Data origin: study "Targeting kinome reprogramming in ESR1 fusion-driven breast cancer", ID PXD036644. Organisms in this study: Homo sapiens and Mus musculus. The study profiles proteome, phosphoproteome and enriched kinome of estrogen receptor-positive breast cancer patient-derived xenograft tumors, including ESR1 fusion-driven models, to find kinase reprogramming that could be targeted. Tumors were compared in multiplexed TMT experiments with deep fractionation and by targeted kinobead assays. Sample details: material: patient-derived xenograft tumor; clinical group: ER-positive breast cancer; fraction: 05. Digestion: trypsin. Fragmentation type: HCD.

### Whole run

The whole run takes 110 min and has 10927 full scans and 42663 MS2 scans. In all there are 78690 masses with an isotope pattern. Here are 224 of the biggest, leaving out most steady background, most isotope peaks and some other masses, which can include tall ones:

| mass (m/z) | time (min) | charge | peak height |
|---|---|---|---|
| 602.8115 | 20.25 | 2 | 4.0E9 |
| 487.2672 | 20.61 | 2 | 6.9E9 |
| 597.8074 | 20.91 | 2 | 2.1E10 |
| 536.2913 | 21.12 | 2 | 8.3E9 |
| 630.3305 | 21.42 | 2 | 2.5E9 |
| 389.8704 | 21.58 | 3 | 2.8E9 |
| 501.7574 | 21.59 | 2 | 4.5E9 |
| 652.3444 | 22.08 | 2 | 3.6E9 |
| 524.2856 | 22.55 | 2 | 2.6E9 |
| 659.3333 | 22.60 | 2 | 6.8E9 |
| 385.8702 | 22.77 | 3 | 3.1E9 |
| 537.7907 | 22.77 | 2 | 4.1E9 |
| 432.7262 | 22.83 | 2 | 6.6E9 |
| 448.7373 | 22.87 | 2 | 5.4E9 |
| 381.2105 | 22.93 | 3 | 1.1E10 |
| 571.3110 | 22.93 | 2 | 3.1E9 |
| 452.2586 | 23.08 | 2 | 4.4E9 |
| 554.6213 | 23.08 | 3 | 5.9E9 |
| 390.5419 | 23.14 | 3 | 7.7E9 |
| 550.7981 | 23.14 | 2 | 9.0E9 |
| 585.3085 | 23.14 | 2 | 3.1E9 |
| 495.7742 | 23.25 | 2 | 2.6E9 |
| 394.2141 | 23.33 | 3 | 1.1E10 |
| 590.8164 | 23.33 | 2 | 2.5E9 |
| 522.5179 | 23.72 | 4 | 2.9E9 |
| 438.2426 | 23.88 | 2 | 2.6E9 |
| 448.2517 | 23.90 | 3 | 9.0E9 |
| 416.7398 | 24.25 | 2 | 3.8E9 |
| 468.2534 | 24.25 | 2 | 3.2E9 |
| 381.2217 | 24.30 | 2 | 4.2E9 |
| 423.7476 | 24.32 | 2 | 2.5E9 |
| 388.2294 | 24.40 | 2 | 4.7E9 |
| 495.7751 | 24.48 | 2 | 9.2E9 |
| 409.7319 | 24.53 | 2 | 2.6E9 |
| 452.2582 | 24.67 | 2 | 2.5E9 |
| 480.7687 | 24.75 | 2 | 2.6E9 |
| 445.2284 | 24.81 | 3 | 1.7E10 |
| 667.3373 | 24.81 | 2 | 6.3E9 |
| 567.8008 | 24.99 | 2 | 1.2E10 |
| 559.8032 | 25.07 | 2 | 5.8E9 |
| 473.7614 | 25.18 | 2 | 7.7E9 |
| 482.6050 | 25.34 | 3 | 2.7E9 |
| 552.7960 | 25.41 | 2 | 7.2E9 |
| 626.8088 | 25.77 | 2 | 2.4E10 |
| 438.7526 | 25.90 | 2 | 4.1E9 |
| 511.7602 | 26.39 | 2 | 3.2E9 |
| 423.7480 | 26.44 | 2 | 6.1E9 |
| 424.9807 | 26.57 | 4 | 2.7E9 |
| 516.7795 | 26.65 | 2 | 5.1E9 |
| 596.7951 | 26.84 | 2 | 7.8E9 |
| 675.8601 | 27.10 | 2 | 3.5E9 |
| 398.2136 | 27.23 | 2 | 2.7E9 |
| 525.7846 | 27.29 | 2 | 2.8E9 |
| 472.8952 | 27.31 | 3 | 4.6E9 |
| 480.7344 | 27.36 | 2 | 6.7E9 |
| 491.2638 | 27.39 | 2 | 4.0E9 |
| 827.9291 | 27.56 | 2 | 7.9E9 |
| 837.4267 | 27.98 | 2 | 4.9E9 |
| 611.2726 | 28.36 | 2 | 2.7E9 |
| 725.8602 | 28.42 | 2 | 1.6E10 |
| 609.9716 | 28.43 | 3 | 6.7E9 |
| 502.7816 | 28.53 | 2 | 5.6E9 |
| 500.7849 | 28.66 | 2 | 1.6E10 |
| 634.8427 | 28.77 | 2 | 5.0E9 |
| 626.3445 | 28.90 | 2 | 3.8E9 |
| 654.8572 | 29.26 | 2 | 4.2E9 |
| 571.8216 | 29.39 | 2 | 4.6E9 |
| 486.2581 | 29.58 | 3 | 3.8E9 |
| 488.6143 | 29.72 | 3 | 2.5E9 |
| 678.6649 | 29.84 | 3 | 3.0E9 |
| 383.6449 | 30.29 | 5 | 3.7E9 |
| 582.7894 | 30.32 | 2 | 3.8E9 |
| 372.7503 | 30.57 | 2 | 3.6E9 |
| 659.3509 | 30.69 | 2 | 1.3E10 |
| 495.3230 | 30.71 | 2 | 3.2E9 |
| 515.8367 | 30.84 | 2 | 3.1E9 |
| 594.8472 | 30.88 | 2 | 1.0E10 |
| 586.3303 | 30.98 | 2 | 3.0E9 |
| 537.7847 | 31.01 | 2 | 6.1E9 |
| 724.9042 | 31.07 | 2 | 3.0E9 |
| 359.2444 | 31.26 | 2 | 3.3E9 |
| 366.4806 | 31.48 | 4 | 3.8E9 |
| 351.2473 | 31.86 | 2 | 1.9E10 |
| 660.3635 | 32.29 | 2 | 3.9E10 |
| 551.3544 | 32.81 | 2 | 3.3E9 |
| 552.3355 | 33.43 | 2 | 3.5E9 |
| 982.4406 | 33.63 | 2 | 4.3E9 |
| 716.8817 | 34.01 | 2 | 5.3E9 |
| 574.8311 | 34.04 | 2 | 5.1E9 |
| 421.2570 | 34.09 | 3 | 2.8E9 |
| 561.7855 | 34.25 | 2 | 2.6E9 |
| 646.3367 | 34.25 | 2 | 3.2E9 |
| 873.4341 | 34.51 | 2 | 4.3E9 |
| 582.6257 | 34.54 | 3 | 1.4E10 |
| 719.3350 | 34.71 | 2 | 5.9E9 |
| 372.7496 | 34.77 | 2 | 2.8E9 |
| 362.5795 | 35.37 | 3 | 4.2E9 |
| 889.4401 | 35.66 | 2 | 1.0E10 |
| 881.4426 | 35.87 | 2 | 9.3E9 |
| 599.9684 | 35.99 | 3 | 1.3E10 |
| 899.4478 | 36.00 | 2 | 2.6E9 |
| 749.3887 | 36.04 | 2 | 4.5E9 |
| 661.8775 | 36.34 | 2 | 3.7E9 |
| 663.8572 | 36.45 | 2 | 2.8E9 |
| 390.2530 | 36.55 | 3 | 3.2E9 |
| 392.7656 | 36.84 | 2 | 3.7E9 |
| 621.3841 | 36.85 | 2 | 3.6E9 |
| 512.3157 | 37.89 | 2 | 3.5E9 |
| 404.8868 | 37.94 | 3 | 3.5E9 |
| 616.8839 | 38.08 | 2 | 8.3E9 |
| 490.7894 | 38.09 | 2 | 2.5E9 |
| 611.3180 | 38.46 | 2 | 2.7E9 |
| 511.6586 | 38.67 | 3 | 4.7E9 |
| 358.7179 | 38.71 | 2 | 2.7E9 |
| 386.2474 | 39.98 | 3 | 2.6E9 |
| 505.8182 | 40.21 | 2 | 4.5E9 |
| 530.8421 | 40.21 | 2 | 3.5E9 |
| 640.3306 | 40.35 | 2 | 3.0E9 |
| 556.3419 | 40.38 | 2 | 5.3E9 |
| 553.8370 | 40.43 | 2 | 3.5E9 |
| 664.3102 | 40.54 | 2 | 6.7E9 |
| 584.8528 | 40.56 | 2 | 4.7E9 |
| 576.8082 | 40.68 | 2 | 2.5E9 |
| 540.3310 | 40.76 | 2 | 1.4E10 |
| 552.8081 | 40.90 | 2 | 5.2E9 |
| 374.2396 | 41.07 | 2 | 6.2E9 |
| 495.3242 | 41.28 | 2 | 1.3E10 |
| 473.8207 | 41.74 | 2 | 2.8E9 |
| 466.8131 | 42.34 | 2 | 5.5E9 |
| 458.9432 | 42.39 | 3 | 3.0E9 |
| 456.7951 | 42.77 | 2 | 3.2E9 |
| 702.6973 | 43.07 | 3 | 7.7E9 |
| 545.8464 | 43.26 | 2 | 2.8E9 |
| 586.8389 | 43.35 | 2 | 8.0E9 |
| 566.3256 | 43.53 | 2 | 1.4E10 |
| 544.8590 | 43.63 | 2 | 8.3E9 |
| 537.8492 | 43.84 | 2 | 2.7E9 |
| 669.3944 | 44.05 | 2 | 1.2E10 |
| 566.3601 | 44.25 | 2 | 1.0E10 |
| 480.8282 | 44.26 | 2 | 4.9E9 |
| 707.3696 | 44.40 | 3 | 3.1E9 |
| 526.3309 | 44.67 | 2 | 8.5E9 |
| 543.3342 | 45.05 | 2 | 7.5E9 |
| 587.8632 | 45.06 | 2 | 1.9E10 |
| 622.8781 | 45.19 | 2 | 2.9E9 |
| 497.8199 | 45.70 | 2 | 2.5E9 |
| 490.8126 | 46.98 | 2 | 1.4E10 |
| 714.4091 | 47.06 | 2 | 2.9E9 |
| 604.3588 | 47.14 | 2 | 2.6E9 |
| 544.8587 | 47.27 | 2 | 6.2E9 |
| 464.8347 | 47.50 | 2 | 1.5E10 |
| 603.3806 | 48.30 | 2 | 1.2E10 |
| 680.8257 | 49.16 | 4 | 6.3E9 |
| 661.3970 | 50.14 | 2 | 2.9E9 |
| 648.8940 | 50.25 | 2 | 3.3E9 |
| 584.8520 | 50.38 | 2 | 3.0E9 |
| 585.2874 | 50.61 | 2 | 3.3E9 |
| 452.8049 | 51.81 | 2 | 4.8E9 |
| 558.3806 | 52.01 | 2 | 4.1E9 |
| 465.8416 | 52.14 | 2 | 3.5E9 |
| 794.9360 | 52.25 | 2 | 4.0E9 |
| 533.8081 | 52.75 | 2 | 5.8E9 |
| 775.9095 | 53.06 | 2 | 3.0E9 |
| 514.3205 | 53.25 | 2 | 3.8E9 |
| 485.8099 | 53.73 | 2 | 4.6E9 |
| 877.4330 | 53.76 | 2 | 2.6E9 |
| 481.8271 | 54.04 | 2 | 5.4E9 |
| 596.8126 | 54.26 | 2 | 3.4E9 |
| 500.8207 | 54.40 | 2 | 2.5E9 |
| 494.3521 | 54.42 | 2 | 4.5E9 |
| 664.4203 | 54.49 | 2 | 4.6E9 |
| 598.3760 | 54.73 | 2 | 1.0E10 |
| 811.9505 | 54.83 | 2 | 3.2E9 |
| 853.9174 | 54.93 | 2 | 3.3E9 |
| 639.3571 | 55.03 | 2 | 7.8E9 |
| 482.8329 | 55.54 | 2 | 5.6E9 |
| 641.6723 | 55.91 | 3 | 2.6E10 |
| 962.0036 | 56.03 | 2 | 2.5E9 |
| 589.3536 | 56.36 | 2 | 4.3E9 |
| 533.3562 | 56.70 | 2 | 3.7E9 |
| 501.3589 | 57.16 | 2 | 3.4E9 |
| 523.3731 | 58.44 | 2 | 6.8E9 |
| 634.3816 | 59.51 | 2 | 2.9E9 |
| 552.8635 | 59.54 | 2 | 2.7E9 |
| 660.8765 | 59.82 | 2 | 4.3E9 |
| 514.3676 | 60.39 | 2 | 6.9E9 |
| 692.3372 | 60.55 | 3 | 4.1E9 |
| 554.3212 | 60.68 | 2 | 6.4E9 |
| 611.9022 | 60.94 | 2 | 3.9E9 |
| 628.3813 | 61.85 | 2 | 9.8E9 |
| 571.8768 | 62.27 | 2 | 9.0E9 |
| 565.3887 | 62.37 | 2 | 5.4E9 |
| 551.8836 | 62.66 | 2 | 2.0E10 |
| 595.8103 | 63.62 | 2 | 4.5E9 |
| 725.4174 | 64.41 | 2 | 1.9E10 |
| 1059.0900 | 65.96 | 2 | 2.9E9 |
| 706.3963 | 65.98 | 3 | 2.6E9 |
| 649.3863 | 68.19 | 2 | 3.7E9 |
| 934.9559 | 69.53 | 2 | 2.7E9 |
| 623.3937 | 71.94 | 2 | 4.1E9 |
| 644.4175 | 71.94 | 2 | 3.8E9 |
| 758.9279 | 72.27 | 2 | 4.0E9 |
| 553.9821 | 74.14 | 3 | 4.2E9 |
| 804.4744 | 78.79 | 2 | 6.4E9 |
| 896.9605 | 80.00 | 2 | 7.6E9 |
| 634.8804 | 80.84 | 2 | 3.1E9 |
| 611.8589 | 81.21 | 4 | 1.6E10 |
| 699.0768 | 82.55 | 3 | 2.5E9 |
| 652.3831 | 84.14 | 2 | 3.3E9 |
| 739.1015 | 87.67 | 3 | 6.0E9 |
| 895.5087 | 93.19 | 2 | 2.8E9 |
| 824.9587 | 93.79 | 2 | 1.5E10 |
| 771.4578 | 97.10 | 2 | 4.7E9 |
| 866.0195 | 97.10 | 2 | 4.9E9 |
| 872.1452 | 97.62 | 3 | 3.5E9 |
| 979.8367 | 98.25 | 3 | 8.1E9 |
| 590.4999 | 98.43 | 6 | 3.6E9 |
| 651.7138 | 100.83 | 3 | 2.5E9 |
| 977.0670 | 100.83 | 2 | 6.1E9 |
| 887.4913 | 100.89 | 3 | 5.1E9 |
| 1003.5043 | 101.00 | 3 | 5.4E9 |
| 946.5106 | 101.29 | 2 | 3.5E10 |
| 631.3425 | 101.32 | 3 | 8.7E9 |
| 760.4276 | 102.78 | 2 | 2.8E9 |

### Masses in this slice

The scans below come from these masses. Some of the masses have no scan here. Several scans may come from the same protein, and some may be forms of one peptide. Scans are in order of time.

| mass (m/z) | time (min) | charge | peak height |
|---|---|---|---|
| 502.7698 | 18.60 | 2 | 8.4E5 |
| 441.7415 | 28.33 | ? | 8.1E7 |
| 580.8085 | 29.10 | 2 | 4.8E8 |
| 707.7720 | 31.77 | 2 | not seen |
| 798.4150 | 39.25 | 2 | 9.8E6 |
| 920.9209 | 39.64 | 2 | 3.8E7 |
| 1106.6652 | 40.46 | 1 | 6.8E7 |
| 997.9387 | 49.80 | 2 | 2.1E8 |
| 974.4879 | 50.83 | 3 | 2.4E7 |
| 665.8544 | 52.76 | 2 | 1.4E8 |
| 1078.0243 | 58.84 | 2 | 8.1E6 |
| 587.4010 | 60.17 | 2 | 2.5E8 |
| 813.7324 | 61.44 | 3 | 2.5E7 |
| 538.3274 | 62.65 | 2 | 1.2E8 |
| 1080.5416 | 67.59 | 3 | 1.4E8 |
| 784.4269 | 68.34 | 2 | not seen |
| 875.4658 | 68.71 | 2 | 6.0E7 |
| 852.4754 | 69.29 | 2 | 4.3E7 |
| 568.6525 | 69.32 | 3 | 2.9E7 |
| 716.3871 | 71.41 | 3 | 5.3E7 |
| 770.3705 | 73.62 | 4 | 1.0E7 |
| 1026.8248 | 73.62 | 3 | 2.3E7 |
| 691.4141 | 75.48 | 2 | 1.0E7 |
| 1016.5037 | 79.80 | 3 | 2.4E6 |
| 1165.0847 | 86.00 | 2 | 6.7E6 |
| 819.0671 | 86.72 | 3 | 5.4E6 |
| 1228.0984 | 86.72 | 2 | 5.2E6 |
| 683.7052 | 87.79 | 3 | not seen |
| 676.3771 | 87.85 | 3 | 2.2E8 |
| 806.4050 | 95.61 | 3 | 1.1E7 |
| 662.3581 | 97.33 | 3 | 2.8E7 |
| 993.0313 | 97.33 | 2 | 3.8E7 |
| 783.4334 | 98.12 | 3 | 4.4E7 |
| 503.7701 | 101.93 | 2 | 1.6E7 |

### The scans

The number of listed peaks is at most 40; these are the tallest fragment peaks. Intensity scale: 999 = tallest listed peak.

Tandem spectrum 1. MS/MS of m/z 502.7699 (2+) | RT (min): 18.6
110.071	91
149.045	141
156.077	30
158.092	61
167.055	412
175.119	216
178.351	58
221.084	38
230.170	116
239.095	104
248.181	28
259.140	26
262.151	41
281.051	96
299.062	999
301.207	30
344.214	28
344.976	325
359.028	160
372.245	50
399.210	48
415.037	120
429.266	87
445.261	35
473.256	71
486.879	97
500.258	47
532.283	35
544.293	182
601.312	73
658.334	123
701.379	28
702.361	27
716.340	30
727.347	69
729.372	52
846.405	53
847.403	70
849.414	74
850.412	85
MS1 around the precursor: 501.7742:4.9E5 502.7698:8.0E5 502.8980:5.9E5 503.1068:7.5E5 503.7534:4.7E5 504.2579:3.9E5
Fragment assignments:
y1-NH3	158.092
y1	175.119
whole tag	230.170
y2-NH3	259.140
b1	344.214
a2	445.261
b2	473.256
y5	532.283
b3	544.293
b4	658.334
a5	701.379
b5	729.372
Peptide call: (tmt)-NEANATR, probability 0.99
From: E3 SUMO-protein ligase RanBP2 (RANBP2, P49792)

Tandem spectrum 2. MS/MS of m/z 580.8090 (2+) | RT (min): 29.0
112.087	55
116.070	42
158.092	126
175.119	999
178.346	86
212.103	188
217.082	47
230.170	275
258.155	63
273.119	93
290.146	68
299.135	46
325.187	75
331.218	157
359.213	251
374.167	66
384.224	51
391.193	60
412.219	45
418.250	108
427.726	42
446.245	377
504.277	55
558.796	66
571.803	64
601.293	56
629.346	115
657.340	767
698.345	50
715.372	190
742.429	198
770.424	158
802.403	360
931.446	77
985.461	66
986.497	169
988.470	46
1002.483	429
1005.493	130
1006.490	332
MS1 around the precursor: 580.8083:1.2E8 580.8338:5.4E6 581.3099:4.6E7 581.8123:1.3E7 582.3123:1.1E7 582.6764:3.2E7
Fragment assignments:
immonium R-NH3	112.087
y1-NH3	158.092
y1	175.119
internal-PN	212.103
internal-TD	217.082
whole tag	230.170
y2-NH3	273.119
y2	290.146
internal-SPN	299.135
internal-PNI	325.187
a1	331.218
b1	359.213
y3-NH3	374.167
y3	391.193
internal-SPNI	412.219
a2	418.250
b2	446.245
y4	504.277
precursor-H2O^2	571.803
y5-NH3	601.293
a4	629.346
b4	657.340
y6-NH3	698.345
y6	715.372
a5	742.429
b5	770.424
y7	802.403
b7	986.497
Peptide call: (tmt)-ESPNITDR, probability 0.99
From: Isoleucine--tRNA ligase, cytoplasmic (IARS1, P41252)

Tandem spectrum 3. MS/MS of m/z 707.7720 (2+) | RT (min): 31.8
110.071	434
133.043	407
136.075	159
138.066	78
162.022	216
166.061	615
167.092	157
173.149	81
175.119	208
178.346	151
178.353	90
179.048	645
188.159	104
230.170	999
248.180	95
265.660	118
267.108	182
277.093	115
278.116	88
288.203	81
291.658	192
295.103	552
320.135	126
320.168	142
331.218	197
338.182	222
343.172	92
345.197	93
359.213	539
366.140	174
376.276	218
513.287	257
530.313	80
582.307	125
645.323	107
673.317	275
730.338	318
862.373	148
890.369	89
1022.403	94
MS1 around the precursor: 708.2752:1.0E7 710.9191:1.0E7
Fragment assignments:
immonium C(cam)	133.043
y1	179.048
whole tag	230.170
y2	278.116
a1	331.218
b1	359.213
b3	513.287
a4	645.323
b4	673.317
b5	730.338
a6	862.373
b6	890.369
Peptide call: (tmt)-EPGC(cam)GC(cam)C(cam)SVC(cam), probability 0.99
From: Insulin-like growth factor-binding protein 2 (IGFBP2, P18065)

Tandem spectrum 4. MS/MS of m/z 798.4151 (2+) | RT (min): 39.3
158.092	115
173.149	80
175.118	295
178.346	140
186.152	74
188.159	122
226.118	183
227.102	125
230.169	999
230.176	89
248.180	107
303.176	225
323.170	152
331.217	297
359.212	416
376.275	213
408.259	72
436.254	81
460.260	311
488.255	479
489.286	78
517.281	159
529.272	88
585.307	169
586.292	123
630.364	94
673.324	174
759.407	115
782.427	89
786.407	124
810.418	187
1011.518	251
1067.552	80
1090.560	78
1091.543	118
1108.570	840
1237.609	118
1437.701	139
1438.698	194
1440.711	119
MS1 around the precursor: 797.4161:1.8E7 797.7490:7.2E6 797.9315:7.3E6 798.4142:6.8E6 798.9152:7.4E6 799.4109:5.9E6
Fragment assignments:
y1-NH3	158.092
y1	175.118
internal-PQ	226.118
internal-EP	227.102
whole tag	230.169
y3	303.176
internal-PPQ	323.170
a1	331.217
b1	359.212
internal-PPQL	436.254
a2	460.260
b2	488.255
y5	529.272
b3	585.307
y6	586.292
y7	673.324
a5	782.427
y8	786.407
b5	810.418
y10	1011.518
b8	1067.552
y11-H2O	1090.560
y11-NH3	1091.543
y11	1108.570
y12	1237.609
Peptide call: (tmt)-EEPPQLSGPEAGR, probability 0.99
From: Protein PRRC2A (Prrc2a, Q7TSC1, Mus musculus)

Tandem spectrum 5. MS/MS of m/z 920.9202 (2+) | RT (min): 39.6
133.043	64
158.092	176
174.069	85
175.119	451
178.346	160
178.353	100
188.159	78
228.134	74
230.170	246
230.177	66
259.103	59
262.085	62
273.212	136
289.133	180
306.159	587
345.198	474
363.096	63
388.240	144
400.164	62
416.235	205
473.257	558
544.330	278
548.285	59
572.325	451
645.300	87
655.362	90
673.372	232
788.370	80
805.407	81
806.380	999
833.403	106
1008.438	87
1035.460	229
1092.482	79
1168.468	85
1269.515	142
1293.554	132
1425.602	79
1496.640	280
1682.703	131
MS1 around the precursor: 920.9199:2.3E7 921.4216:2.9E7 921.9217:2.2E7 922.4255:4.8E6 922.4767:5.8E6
Fragment assignments:
immonium C(cam)	133.043
y1-NH3	158.092
y1	175.119
internal-NL	228.134
whole tag	230.170
internal-GSN	259.103
internal-TC(cam)	262.085
y2-NH3	289.133
y2	306.159
b1	345.198
internal-C(cam)SD	363.096
a2	388.240
b2	416.235
b3	473.257
a4	544.330
y4	548.285
b4	572.325
y5-NH3	645.300
b5-H2O	655.362
b5	673.372
y7-H2O	788.370
a6	805.407
y7	806.380
b6	833.403
y9	1008.438
b8	1035.460
b9	1092.482
y10	1168.468
y11	1269.515
b11	1293.554
y13	1425.602
y14	1496.640
Peptide call: (tmt)-DAGVTC(cam)SDGSNLEMR, probability 0.99
From: Scavenger receptor cysteine-rich type 1 protein M130 (Cd163, Q2VLH6, Mus musculus)

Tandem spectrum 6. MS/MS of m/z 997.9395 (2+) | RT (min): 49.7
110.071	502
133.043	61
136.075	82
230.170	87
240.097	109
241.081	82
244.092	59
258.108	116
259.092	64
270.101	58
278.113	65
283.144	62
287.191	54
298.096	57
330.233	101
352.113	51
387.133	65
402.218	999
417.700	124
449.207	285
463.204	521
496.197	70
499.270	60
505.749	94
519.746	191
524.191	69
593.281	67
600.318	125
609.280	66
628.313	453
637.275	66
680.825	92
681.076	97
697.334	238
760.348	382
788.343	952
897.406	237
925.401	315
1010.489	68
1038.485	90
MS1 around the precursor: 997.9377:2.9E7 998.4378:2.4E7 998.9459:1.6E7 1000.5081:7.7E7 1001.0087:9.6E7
Fragment assignments:
immonium H	110.071
immonium C(cam)	133.043
immonium Y	136.075
whole tag	230.170
internal-NE	244.092
y2-H2O	258.108
y2-NH3	259.092
internal-C(cam)H-CO	270.101
internal-YN	278.113
b1	287.191
internal-C(cam)H	298.096
internal-PEC(cam)	387.133
b2	402.218
b3	499.270
b7^2	519.746
internal-PEC(cam)H	524.191
b8^2	593.281
a4	600.318
b4	628.313
internal-PEC(cam)HL	637.275
a5	760.348
b5	788.343
a6	897.406
b6	925.401
a7	1010.489
b7	1038.485
Peptide call: (tmt)-GDPEC(cam)HLFYNEQQE, probability 0.99
From: Insulin-like growth factor-binding protein 2 (IGFBP2, P18065)

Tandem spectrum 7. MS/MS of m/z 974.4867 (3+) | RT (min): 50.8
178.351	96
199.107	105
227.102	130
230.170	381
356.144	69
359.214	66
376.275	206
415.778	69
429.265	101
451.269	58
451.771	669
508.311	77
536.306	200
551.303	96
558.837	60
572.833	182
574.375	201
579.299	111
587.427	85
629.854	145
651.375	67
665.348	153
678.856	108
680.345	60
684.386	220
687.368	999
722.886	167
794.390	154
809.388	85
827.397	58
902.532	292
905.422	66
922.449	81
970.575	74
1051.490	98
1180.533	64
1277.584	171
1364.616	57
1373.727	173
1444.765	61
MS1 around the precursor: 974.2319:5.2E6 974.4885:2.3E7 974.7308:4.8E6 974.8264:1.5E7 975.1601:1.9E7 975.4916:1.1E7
Fragment assignments:
internal-PE-CO	199.107
internal-PE	227.102
whole tag	230.170
internal-PEE	356.144
y1	376.275
b4^2	451.771
b5^2	508.311
y2	536.306
b6^2	572.833
b1	587.427
b7^2	629.854
y3	665.348
b8-NH3^2	678.856
b8^2	687.368
b9^2	722.886
y4	794.390
b4	902.532
y5-NH3	905.422
y5	922.449
y6	1051.490
y7	1180.533
y8	1277.584
y9	1364.616
b8	1373.727
b9	1444.765
Peptide call: (tmt)-K(tmt)AEDIENDALSPEEQEEC(cam)K(tmt), probability 0.99
From: E3 SUMO-protein ligase RanBP2 (RANBP2, P49792)

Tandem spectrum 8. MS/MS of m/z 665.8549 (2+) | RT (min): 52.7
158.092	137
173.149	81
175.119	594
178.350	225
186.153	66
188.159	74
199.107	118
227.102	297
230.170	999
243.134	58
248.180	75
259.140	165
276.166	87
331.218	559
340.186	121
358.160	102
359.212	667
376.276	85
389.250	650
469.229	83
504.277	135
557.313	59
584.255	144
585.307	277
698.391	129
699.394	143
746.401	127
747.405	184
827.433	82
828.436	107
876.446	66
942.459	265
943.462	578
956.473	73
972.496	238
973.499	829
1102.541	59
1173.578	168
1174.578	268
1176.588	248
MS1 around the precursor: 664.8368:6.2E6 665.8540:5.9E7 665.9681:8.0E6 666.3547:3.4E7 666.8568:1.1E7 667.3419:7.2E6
Fragment assignments:
y1-NH3	158.092
y1	175.119
internal-PE-CO	199.107
internal-PE	227.102
whole tag	230.170
internal-EL	243.134
y2-NH3	259.140
y2	276.166
a1	331.218
internal-PEL	340.186
internal-LED	358.160
b1	359.212
y3	389.250
internal-PELE	469.229
y4	504.277
a3	557.313
internal-PELED	584.255
b3	585.307
b4	698.391
y6	746.401
b5	827.433
b6	942.459
y8	972.496
Peptide call: (tmt)-EPELEDLTR, probability 0.99
From: E3 SUMO-protein ligase RanBP2 (RANBP2, P49792)

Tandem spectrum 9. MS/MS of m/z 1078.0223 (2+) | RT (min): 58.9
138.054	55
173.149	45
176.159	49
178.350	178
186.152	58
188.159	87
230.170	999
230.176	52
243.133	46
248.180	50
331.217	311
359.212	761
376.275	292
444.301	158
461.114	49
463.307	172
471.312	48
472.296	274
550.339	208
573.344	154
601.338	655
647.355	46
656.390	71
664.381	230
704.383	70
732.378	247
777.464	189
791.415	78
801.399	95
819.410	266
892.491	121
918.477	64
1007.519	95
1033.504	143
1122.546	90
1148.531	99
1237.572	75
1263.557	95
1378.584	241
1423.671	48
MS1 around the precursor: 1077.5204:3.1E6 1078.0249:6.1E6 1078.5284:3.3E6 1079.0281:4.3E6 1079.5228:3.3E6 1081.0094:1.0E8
Fragment assignments:
whole tag	230.170
internal-IE	243.133
a1	331.217
b1	359.212
y1	376.275
a2	444.301
internal-DDDD	461.114
y2	463.307
b2	472.296
y3	550.339
a3	573.344
b3	601.338
y4-NH3	647.355
y4	664.381
a4	704.383
b4	732.378
y5	777.464
a5	791.415
b5-H2O	801.399
b5	819.410
y6	892.491
b6	918.477
y7	1007.519
b7	1033.504
y8	1122.546
b8	1148.531
y9	1237.572
b9	1263.557
b10	1378.584
y11	1423.671
Peptide call: (tmt)-EIEMSVDDDDINSSK(tmt), probability 0.99
From: Anillin (ANLN, Q9NQW6)

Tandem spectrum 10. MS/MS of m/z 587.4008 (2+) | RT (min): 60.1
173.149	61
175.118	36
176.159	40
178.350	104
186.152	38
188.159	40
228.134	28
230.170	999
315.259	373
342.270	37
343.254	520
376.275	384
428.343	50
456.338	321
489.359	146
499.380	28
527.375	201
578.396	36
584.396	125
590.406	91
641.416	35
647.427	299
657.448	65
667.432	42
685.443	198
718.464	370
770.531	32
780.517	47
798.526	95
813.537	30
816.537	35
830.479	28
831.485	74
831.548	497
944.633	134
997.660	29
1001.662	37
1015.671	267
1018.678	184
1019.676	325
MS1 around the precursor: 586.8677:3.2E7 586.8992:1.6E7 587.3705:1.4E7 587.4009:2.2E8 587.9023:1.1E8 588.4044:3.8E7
Fragment assignments:
whole tag	230.170
a1	315.259
b1	343.254
y1	376.275
a2	428.343
b2	456.338
y2	489.359
a3	499.380
b3	527.375
precursor-H2O^2	578.396
b4	584.396
y3	590.406
y4	647.427
a5	657.448
b5-H2O	667.432
b5	685.443
y5	718.464
a6	770.531
b6-H2O	780.517
b6	798.526
y6-H2O	813.537
y6	831.548
Peptide call: (tmt)-ILAGTIK(tmt), probability 0.99
From: Isoleucine--tRNA ligase, cytoplasmic (IARS1, P41252)

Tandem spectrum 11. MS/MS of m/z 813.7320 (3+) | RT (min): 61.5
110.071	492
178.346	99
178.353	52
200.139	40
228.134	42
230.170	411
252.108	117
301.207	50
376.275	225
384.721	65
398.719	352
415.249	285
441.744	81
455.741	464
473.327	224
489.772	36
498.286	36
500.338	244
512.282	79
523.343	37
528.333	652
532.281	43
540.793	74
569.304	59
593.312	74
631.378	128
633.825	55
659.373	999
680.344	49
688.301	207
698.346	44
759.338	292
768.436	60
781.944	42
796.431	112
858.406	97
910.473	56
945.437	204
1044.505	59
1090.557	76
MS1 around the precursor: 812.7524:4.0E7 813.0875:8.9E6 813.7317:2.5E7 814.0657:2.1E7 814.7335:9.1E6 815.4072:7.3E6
Fragment assignments: nothing assigned
Peptide call: no reliable match

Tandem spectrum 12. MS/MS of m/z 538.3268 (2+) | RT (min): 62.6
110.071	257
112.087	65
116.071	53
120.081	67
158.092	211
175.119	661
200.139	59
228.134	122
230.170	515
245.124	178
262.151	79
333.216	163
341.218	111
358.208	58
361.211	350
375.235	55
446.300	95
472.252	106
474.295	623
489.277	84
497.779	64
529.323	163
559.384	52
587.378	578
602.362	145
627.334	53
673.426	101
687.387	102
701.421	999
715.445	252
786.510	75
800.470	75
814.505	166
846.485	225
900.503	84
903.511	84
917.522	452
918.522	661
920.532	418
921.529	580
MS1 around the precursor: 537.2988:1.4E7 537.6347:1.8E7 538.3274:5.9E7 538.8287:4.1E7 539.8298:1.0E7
Fragment assignments:
immonium R-NH3	112.087
y1-NH3	158.092
y1	175.119
internal-LN-CO	200.139
internal-LN	228.134
whole tag	230.170
y2-NH3	245.124
y2	262.151
a1	333.216
internal-LLN	341.218
y3-NH3	358.208
b1	361.211
y3	375.235
a2	446.300
y4-NH3	472.252
b2	474.295
y4	489.277
precursor-H2O^2	529.323
a3	559.384
b3	587.378
y5	602.362
a4	673.426
b4	701.421
y6	715.445
a5	786.510
b5	814.505
Peptide call: (tmt)-MLLNLSR, probability 0.99
From: E3 SUMO-protein ligase RanBP2 (RANBP2, P49792) (or a close relative)

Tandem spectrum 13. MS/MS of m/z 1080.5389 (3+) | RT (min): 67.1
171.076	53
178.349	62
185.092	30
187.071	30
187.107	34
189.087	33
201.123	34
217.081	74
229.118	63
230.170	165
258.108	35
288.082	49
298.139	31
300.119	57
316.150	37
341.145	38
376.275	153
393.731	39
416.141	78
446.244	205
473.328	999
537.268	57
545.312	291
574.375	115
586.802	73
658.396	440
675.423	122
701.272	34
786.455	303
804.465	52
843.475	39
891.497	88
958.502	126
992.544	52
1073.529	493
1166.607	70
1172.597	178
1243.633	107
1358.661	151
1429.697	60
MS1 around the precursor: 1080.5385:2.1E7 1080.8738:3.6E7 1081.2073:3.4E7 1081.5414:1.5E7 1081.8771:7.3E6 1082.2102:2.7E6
Fragment assignments:
internal-TS-H2O	171.076
internal-AD	187.071
internal-VS	187.107
internal-TS	189.087
internal-EV-CO	201.123
internal-SE	217.081
internal-EV	229.118
whole tag	230.170
internal-ADA	258.108
internal-GDD	288.082
internal-SEV-H2O	298.139
internal-SEV	316.150
y1	376.275
y5-H2O^2	393.731
internal-QGDD	416.141
b2	446.244
y2	473.328
b3	545.312
y3	574.375
b4	658.396
y4	675.423
b5	786.455
y5	804.465
b6	843.475
y6	891.497
b7	958.502
y7	992.544
b8	1073.529
y9	1166.607
b9	1172.597
b10	1243.633
b11	1358.661
b12	1429.697
Peptide call: (tmt)-TDVIQGDDVADATSEVEVSSTSETTPK(tmt), probability 0.99
From: E3 SUMO-protein ligase RanBP2 (RANBP2, P49792)

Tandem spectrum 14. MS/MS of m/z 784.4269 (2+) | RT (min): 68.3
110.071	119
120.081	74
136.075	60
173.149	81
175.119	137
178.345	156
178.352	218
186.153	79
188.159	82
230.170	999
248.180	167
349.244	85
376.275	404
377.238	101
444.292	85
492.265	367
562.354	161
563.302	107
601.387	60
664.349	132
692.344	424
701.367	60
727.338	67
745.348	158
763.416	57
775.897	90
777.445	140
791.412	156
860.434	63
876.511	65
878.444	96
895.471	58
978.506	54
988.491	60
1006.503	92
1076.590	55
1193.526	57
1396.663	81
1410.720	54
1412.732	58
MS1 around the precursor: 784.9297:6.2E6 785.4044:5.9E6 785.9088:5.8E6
Fragment assignments:
immonium F	120.081
whole tag	230.170
a1	349.244
y1	376.275
b1	377.238
b2	492.265
y2	562.354
b3	563.302
a4	664.349
b4	692.344
a5	763.416
y4	777.445
b5	791.412
b6-H2O	860.434
y5	876.511
b6	878.444
a7	978.506
b7-H2O	988.491
b7	1006.503
y7	1076.590
Peptide call: (tmt)-FDAEVSQWK(tmt), probability 0.99
From: E3 SUMO-protein ligase RanBP2 (RANBP2, P49792) (or a close relative)

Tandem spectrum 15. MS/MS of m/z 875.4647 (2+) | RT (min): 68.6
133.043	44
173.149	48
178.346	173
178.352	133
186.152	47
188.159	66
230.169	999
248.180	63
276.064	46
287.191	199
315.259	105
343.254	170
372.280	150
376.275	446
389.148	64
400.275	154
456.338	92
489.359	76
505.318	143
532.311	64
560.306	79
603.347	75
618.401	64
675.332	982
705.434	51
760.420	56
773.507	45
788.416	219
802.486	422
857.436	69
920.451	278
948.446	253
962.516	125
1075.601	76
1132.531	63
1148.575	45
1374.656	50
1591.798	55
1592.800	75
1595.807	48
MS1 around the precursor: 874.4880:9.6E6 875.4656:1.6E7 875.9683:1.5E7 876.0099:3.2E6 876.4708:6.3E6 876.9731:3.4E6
Fragment assignments:
immonium C(cam)	133.043
whole tag	230.169
internal-C(cam)D	276.064
b1	287.191
a2	372.280
y1	376.275
internal-LC(cam)D	389.148
b2	400.275
y2	505.318
a3	532.311
b3	560.306
y3	618.401
b4	675.332
y4	705.434
a5	760.420
b5	788.416
y5	802.486
a6	920.451
b6	948.446
y6	962.516
y7	1075.601
b8	1132.531
b10	1374.656
Peptide call: (tmt)-GLC(cam)DLC(cam)PSLEK(tmt), probability 0.99
From: WD repeat domain phosphoinositide-interacting protein 4 (WDR45, Q9Y484)

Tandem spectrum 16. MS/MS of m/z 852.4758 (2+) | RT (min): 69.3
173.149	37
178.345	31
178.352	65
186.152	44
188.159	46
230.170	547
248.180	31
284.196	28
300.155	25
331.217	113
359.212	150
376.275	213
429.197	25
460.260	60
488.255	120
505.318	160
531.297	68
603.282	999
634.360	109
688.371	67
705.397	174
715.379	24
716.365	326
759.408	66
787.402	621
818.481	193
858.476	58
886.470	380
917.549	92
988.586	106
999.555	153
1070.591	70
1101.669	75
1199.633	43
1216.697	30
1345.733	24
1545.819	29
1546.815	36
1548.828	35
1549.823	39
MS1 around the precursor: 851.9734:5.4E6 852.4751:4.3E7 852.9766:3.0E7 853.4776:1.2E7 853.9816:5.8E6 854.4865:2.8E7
Fragment assignments:
whole tag	230.170
internal-IAV	284.196
internal-DIA	300.155
a1	331.217
b1	359.212
y1	376.275
internal-EDIA	429.197
a2	460.260
b2	488.255
y2	505.318
b3	603.282
y3	634.360
y4-NH3	688.371
y4	705.397
b4	716.365
a5	759.408
b5	787.402
y5	818.481
a6	858.476
b6	886.470
y6	917.549
y7	988.586
b7	999.555
b8	1070.591
y8	1101.669
b9	1199.633
y9	1216.697
y10	1345.733
Peptide call: (tmt)-EEDIAVLAEEK(tmt), probability 0.99
From: WD repeat-containing protein 48 (WDR48, Q8TAF3)

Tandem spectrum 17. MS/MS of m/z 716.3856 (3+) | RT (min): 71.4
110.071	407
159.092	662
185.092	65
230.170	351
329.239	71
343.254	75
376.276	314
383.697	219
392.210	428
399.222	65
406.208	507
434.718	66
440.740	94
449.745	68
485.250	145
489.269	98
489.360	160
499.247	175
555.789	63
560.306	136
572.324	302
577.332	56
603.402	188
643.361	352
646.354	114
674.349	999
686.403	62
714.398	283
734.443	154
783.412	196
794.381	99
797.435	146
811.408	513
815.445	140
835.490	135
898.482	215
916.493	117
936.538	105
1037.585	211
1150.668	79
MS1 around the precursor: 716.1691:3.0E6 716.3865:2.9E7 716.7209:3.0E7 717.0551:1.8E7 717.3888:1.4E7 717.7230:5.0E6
Fragment assignments:
immonium H	110.071
immonium W	159.092
whole tag	230.170
b1	329.239
y1	376.276
b5^2	406.208
b2	489.269
y2	489.360
b6^2	499.247
b7^2	555.789
b3	560.306
y3	603.402
a4	646.354
b4	674.349
y4	734.443
a5	783.412
b5-NH3	794.381
b5	811.408
y5	835.490
y6	936.538
y7	1037.585
y8	1150.668
Peptide call: (tmt)-VC(cam)ANHWITTTMNLK(tmt), probability 0.99
From: E3 SUMO-protein ligase RanBP2 (RANBP2, P49792) (or a close relative)

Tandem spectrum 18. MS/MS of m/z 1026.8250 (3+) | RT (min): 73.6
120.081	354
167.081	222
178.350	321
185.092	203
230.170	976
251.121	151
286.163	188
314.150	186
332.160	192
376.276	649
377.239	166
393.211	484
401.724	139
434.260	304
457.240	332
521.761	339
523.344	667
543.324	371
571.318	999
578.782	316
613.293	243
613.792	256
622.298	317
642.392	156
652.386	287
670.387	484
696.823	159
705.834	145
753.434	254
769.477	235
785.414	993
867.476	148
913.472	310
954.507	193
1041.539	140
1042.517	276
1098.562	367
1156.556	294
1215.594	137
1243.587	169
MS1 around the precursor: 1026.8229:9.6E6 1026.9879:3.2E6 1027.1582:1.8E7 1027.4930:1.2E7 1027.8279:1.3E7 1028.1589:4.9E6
Fragment assignments:
immonium F	120.081
internal-SP-H2O	167.081
internal-SP	185.092
whole tag	230.170
b3^2	286.163
internal-PSF-H2O	314.150
internal-PSF	332.160
y1	376.276
b1	377.239
b5^2	393.211
b2	434.260
b6^2	457.240
b7^2	521.761
y2	523.344
a3	543.324
b3	571.318
b8^2	578.782
b9-H2O^2	613.293
b9-H2O^2 13C	613.792
b9^2	622.298
a4	642.392
y3	652.386
b4	670.387
b11-NH3^2	705.834
y4	753.434
b5	785.414
y5	867.476
b6	913.472
y6	954.507
y7	1041.539
b7	1042.517
y8	1098.562
b8	1156.556
a9	1215.594
b9	1243.587
Peptide call: (tmt)-FGHVDQENSPSFMFQGSSNTEFK(tmt), probability 0.99
From: E3 SUMO-protein ligase RanBP2 (RANBP2, P49792)

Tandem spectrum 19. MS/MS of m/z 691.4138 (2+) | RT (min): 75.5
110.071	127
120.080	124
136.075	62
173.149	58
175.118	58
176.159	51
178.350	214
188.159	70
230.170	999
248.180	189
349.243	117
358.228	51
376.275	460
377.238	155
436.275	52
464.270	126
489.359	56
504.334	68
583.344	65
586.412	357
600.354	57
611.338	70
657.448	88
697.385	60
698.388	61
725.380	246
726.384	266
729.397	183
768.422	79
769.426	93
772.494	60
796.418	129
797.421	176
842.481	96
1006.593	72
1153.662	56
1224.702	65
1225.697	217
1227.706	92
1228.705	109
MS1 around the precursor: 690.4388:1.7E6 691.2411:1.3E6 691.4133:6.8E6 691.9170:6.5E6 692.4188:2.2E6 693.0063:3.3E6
Fragment assignments:
immonium F	120.080
whole tag	230.170
a1	349.243
y1	376.275
b1	377.238
a2	436.275
b2	464.270
y2	489.359
a3	583.344
y3	586.412
b3	611.338
y4	657.448
a4	697.385
b4	725.380
a5	768.422
b5	796.418
Peptide call: (tmt)-FSFNAPLK(tmt), probability 0.99
From: E3 SUMO-protein ligase RanBP2 (RANBP2, P49792) (or a close relative)

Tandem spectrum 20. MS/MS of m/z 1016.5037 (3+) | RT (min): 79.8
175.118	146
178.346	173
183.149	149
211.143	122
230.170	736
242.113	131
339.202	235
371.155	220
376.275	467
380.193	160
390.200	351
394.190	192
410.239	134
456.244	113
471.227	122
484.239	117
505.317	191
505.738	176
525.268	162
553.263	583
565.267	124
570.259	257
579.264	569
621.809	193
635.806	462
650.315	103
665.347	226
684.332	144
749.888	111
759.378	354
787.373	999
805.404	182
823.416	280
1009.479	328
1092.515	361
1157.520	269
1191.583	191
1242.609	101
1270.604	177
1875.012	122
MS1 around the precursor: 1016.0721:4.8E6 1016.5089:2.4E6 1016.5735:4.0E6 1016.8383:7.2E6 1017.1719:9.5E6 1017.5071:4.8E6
Fragment assignments:
internal-LP-CO	183.149
internal-LP	211.143
whole tag	230.170
internal-PGS	242.113
internal-PLQ	339.202
internal-PGSE	371.155
y1	376.275
b1	390.200
b4^2	394.190
internal-PLQA	410.239
b6^2	471.227
internal-PGSEL	484.239
y2	505.317
b7-H2O^2	505.738
a2	525.268
b2	553.263
b8-H2O^2	570.259
b8^2	579.264
b9^2	635.806
b3	650.315
y3	665.347
b10^2	684.332
a4	759.378
b4	787.373
y5-H2O	805.404
y5	823.416
y7	1009.479
y8-CH4SO	1092.515
b8	1157.520
y9-CH4SO	1191.583
a9	1242.609
b9	1270.604
Peptide call: (tmt)-C(cam)YPHPGSELPLQALVM(ox)GEGTC(cam)EK(tmt), probability 0.99
From: Insulin-like growth factor-binding protein 2 (IGFBP2, P18065)

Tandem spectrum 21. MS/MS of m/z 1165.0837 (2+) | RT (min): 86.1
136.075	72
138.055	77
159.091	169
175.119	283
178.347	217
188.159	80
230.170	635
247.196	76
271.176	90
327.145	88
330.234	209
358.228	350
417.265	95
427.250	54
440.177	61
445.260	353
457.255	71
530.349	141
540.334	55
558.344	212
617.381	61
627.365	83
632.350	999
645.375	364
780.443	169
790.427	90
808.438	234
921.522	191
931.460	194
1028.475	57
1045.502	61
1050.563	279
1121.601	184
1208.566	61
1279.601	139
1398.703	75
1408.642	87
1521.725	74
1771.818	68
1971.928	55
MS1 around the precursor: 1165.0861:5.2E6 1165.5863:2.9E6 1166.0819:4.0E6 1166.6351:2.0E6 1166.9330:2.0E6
Fragment assignments:
immonium Y	136.075
immonium W	159.091
y1	175.119
whole tag	230.170
y2-NH3	271.176
a1	330.234
b1	358.228
a2	417.265
b2-H2O	427.250
b2	445.260
y3-NH3	457.255
a3	530.349
b3-H2O	540.334
b3	558.344
a4	617.381
b4-H2O	627.365
y5	632.350
b4	645.375
a5	780.443
b5-H2O	790.427
b5	808.438
b6	921.522
y8	931.460
y9-NH3	1028.475
y9	1045.502
b7	1050.563
b8	1121.601
y10	1208.566
y11	1279.601
b10	1398.703
y12	1408.642
y13	1521.725
y15	1771.818
y17	1971.928
Peptide call: (tmt)-QSLSYLEAYNPSDGTWLR, probability 0.99
From: Kelch-like ECH-associated protein 1 (KEAP1, Q14145)

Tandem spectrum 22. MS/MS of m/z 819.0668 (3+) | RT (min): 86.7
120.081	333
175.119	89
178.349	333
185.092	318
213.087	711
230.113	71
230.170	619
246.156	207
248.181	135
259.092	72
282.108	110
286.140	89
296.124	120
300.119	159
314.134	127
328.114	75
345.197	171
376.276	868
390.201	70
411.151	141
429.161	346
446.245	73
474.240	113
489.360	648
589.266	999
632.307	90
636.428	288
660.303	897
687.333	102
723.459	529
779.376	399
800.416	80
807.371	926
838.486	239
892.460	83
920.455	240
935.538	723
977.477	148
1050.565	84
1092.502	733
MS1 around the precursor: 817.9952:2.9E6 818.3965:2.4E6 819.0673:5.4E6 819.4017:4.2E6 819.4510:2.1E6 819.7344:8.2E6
Fragment assignments:
immonium F	120.081
internal-DP-CO	185.092
internal-DP	213.087
whole tag	230.170
internal-PDS-H2O	282.108
internal-LGD	286.140
internal-PDT-H2O	296.124
internal-PDS	300.119
internal-PDT	314.134
internal-DPD	328.114
b1	345.197
y1	376.276
internal-DPDT	429.161
a2	446.245
b2	474.240
y2	489.360
b3	589.266
a4	632.307
y3	636.428
b4	660.303
y4	723.459
a5	779.376
b5	807.371
y5	838.486
a6	892.460
b6	920.455
y6	935.538
b7	977.477
y7	1050.565
b8	1092.502
Peptide call: (tmt)-DEDAFLGDPDTDPDSFLK(tmt), probability 0.99
From: Glutathione hydrolase 7 (GGT7, Q9UJ14)

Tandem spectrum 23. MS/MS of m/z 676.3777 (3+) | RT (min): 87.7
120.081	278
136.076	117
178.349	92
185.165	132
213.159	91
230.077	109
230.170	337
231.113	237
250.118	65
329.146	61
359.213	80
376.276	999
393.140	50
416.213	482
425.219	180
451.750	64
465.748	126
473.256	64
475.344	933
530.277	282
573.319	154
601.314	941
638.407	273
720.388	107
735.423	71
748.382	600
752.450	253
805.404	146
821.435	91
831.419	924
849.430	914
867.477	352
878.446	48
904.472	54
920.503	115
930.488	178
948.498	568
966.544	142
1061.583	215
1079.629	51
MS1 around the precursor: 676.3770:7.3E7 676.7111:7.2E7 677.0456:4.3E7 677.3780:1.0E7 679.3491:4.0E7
Fragment assignments:
immonium F	120.081
immonium Y	136.076
internal-VL-CO	185.165
internal-VL	213.159
internal-DN	230.077
whole tag	230.170
internal-VDN	329.146
b1	359.213
y1	376.276
internal-DNY	393.140
b2	473.256
y2	475.344
b3	530.277
a4	573.319
b4	601.314
y3	638.407
a5	720.388
y4-NH3	735.423
b5	748.382
y4	752.450
a6	821.435
b6-H2O	831.419
b6	849.430
y5	867.477
a7	920.503
b7-H2O	930.488
b7	948.498
y6	966.544
b8	1061.583
y7	1079.629
Peptide call: (tmt)-ENGAFTVLVDNYVK(tmt), probability 0.99
From: Isoleucine--tRNA ligase, cytoplasmic (IARS1, P41252)

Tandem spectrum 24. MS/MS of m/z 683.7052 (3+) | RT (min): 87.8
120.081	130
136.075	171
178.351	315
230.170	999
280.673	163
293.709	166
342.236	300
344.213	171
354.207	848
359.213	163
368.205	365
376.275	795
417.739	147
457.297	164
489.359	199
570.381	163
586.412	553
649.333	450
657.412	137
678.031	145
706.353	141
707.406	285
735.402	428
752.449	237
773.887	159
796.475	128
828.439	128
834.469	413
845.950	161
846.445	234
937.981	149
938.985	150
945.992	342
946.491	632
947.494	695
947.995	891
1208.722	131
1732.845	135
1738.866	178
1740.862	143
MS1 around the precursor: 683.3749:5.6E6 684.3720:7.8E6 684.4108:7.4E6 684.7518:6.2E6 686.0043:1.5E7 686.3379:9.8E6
Fragment assignments: nothing assigned
Peptide call: none found

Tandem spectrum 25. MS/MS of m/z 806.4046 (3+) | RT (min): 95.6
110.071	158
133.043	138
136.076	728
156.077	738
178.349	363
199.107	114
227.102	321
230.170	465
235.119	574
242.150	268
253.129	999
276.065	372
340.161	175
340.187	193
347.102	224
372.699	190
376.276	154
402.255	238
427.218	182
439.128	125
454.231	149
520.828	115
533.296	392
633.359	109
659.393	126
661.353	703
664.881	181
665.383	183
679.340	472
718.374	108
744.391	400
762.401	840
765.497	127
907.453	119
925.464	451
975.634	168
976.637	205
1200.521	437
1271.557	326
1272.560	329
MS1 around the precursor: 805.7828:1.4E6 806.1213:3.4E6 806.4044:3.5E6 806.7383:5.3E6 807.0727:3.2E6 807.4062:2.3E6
Fragment assignments:
immonium H	110.071
immonium C(cam)	133.043
immonium Y	136.076
y1	156.077
internal-PE-CO	199.107
internal-PE	227.102
whole tag	230.170
y2-H2O	235.119
internal-LQ	242.150
y2	253.129
internal-C(cam)D	276.065
y3	340.161
internal-IPE	340.187
internal-C(cam)DA	347.102
b2	402.255
internal-PELS	427.218
internal-YC(cam)D	439.128
b3	533.296
a4	633.359
b4	661.353
y6	679.340
b5-H2O	744.391
b5	762.401
b6-H2O	907.453
b6	925.464
b8	1200.521
b9	1271.557
b9 13C	1272.560
Peptide call: (tmt)-ATMQTYC(cam)DAILQIPELSPH, probability 0.99
From: Conserved oligomeric Golgi complex subunit 7 (COG7, P83436)

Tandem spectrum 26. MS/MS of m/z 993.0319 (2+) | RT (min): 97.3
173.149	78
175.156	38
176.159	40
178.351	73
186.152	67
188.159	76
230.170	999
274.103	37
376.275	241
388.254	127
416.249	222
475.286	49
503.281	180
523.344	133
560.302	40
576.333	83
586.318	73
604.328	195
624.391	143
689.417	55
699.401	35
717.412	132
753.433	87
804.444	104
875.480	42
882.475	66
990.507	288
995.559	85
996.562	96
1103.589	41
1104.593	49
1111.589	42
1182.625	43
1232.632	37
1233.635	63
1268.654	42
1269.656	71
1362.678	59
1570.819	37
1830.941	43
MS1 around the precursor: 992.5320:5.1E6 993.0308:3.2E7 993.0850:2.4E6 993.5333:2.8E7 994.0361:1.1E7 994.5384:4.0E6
Fragment assignments:
whole tag	230.170
internal-SAD	274.103
y1	376.275
a1	388.254
b1	416.249
a2	475.286
b2	503.281
y2	523.344
a3	576.333
b3-H2O	586.318
b3	604.328
y3	624.391
a4	689.417
b4-H2O	699.401
b4	717.412
y4	753.433
b5	804.444
b6	875.480
y5	882.475
b7	990.507
y6	995.559
y6 13C	996.562
b8	1103.589
b8 13C	1104.593
b9	1232.632
y9	1268.654
Peptide call: (tmt)-WSTLSADIEETFK(tmt), probability 0.99
From: Conserved oligomeric Golgi complex subunit 7 (COG7, P83436)

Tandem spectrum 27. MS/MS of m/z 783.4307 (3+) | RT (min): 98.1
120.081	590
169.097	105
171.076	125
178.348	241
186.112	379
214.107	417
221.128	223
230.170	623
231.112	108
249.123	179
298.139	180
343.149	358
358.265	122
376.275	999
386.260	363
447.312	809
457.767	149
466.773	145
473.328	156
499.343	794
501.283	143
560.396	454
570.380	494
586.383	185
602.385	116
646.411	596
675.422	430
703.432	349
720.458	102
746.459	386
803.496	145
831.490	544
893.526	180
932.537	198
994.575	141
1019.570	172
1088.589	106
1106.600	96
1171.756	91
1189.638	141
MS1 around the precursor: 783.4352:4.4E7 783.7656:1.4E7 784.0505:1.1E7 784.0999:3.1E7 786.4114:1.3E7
Fragment assignments:
immonium F	120.081
internal-TF-CO	221.128
whole tag	230.170
internal-TF-H2O	231.112
internal-TF	249.123
a2	358.265
y1	376.275
b2	386.260
y2	447.312
b3	499.343
y3	560.396
b4	646.411
y4	675.422
b5	703.432
y5	746.459
a6	803.496
b6	831.490
y6	893.526
b7	932.537
y7	994.575
b8	1019.570
b9-H2O	1088.589
b9	1106.600
b10-H2O	1189.638
Peptide call: (tmt)-GVIFGQTSSTFTFADLAK(tmt), probability 0.99
From: E3 SUMO-protein ligase RanBP2 (RANBP2, P49792)

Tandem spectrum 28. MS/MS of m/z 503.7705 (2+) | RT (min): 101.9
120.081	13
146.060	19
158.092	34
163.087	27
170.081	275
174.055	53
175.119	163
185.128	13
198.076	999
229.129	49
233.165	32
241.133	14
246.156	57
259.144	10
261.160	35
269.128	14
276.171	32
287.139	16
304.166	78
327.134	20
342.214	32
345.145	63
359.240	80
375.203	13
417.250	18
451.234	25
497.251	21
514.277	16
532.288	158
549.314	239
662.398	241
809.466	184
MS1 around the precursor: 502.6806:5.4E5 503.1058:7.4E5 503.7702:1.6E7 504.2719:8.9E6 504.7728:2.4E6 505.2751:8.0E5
Fragment assignments: nothing assigned
Peptide call: unassigned

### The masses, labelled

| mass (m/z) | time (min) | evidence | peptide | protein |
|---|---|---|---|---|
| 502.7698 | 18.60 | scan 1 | (tmt)-NEANATR | RANBP2 |
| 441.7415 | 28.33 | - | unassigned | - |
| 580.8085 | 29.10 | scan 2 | (tmt)-ESPNITDR | IARS1 |
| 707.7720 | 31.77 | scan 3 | (tmt)-EPGC(cam)GC(cam)C(cam)SVC(cam) | IGFBP2 |
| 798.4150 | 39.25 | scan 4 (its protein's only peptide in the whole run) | (tmt)-EEPPQLSGPEAGR | Prrc2a (rests on one peptide) |
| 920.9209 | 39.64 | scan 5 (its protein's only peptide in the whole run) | (tmt)-DAGVTC(cam)SDGSNLEMR | Cd163 (rests on one peptide) |
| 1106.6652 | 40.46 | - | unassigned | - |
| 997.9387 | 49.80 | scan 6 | (tmt)-GDPEC(cam)HLFYNEQQE | IGFBP2 |
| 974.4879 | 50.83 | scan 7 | (tmt)-K(tmt)AEDIENDALSPEEQEEC(cam)K(tmt) | RANBP2 |
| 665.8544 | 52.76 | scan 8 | (tmt)-EPELEDLTR | RANBP2 |
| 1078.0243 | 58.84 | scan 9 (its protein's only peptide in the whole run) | (tmt)-EIEMSVDDDDINSSK(tmt) | ANLN (rests on one peptide) |
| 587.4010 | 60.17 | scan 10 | (tmt)-ILAGTIK(tmt) | IARS1 |
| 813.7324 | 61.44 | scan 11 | unassigned | - |
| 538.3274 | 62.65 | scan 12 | (tmt)-MLLNLSR | RANBP2 (or a close relative) |
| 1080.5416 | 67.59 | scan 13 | (tmt)-TDVIQGDDVADATSEVEVSSTSETTPK(tmt) | RANBP2 |
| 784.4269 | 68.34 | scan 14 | (tmt)-FDAEVSQWK(tmt) | RANBP2 (or a close relative) |
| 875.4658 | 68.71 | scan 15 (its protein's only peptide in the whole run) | (tmt)-GLC(cam)DLC(cam)PSLEK(tmt) | WDR45 (rests on one peptide) |
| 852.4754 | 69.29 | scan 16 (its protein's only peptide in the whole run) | (tmt)-EEDIAVLAEEK(tmt) | WDR48 (rests on one peptide) |
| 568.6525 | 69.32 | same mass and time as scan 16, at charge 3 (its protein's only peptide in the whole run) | (tmt)-EEDIAVLAEEK(tmt) | WDR48 (rests on one peptide) |
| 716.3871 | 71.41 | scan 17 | (tmt)-VC(cam)ANHWITTTMNLK(tmt) | RANBP2 (or a close relative) |
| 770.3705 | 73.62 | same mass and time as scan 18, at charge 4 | (tmt)-FGHVDQENSPSFMFQGSSNTEFK(tmt) | RANBP2 |
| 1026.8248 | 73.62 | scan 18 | (tmt)-FGHVDQENSPSFMFQGSSNTEFK(tmt) | RANBP2 |
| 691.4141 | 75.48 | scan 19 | (tmt)-FSFNAPLK(tmt) | RANBP2 (or a close relative) |
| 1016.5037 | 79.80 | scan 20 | (tmt)-C(cam)YPHPGSELPLQALVM(ox)GEGTC(cam)EK(tmt) | IGFBP2 |
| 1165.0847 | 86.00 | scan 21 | (tmt)-QSLSYLEAYNPSDGTWLR | KEAP1 |
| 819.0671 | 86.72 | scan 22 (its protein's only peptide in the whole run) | (tmt)-DEDAFLGDPDTDPDSFLK(tmt) | GGT7 (rests on one peptide) |
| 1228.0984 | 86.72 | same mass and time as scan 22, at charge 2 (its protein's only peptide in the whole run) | (tmt)-DEDAFLGDPDTDPDSFLK(tmt) | GGT7 (rests on one peptide) |
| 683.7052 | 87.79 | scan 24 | unassigned | - |
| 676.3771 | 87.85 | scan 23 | (tmt)-ENGAFTVLVDNYVK(tmt) | IARS1 |
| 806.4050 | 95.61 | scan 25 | (tmt)-ATMQTYC(cam)DAILQIPELSPH | COG7 |
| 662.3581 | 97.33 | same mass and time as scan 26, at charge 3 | (tmt)-WSTLSADIEETFK(tmt) | COG7 |
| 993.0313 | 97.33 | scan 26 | (tmt)-WSTLSADIEETFK(tmt) | COG7 |
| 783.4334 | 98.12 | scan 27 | (tmt)-GVIFGQTSSTFTFADLAK(tmt) | RANBP2 |
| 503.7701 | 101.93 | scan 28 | unassigned | - |

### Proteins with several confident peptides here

- Scans 1, 7, 8, 12, 13, 14, 17, 18, 19 and 27: 10 peptides of E3 SUMO-protein ligase RanBP2 (RANBP2, P49792). These scans cover residues 357-363, 413-421, 690-708, 1556-1562, 1861-1883, 1935-1952, 2045-2053, 2083-2096, 2480-2506 and 2547-2554 of its 3224 residues. 4 of the peptides could also come from a close relative.
- Scans 2, 10 and 23: 3 peptides of Isoleucine--tRNA ligase, cytoplasmic (IARS1, P41252). These scans cover residues 59-65, 301-314 and 687-694 of its 1262 residues.
- Scans 3, 6 and 20: 3 peptides of Insulin-like growth factor-binding protein 2 (IGFBP2, P18065). These scans cover residues 81-90, 111-133 and 302-315 of its 325 residues.
- Scans 25 and 26: 2 peptides of Conserved oligomeric Golgi complex subunit 7 (COG7, P83436). These scans cover residues 131-143 and 688-706 of its 770 residues.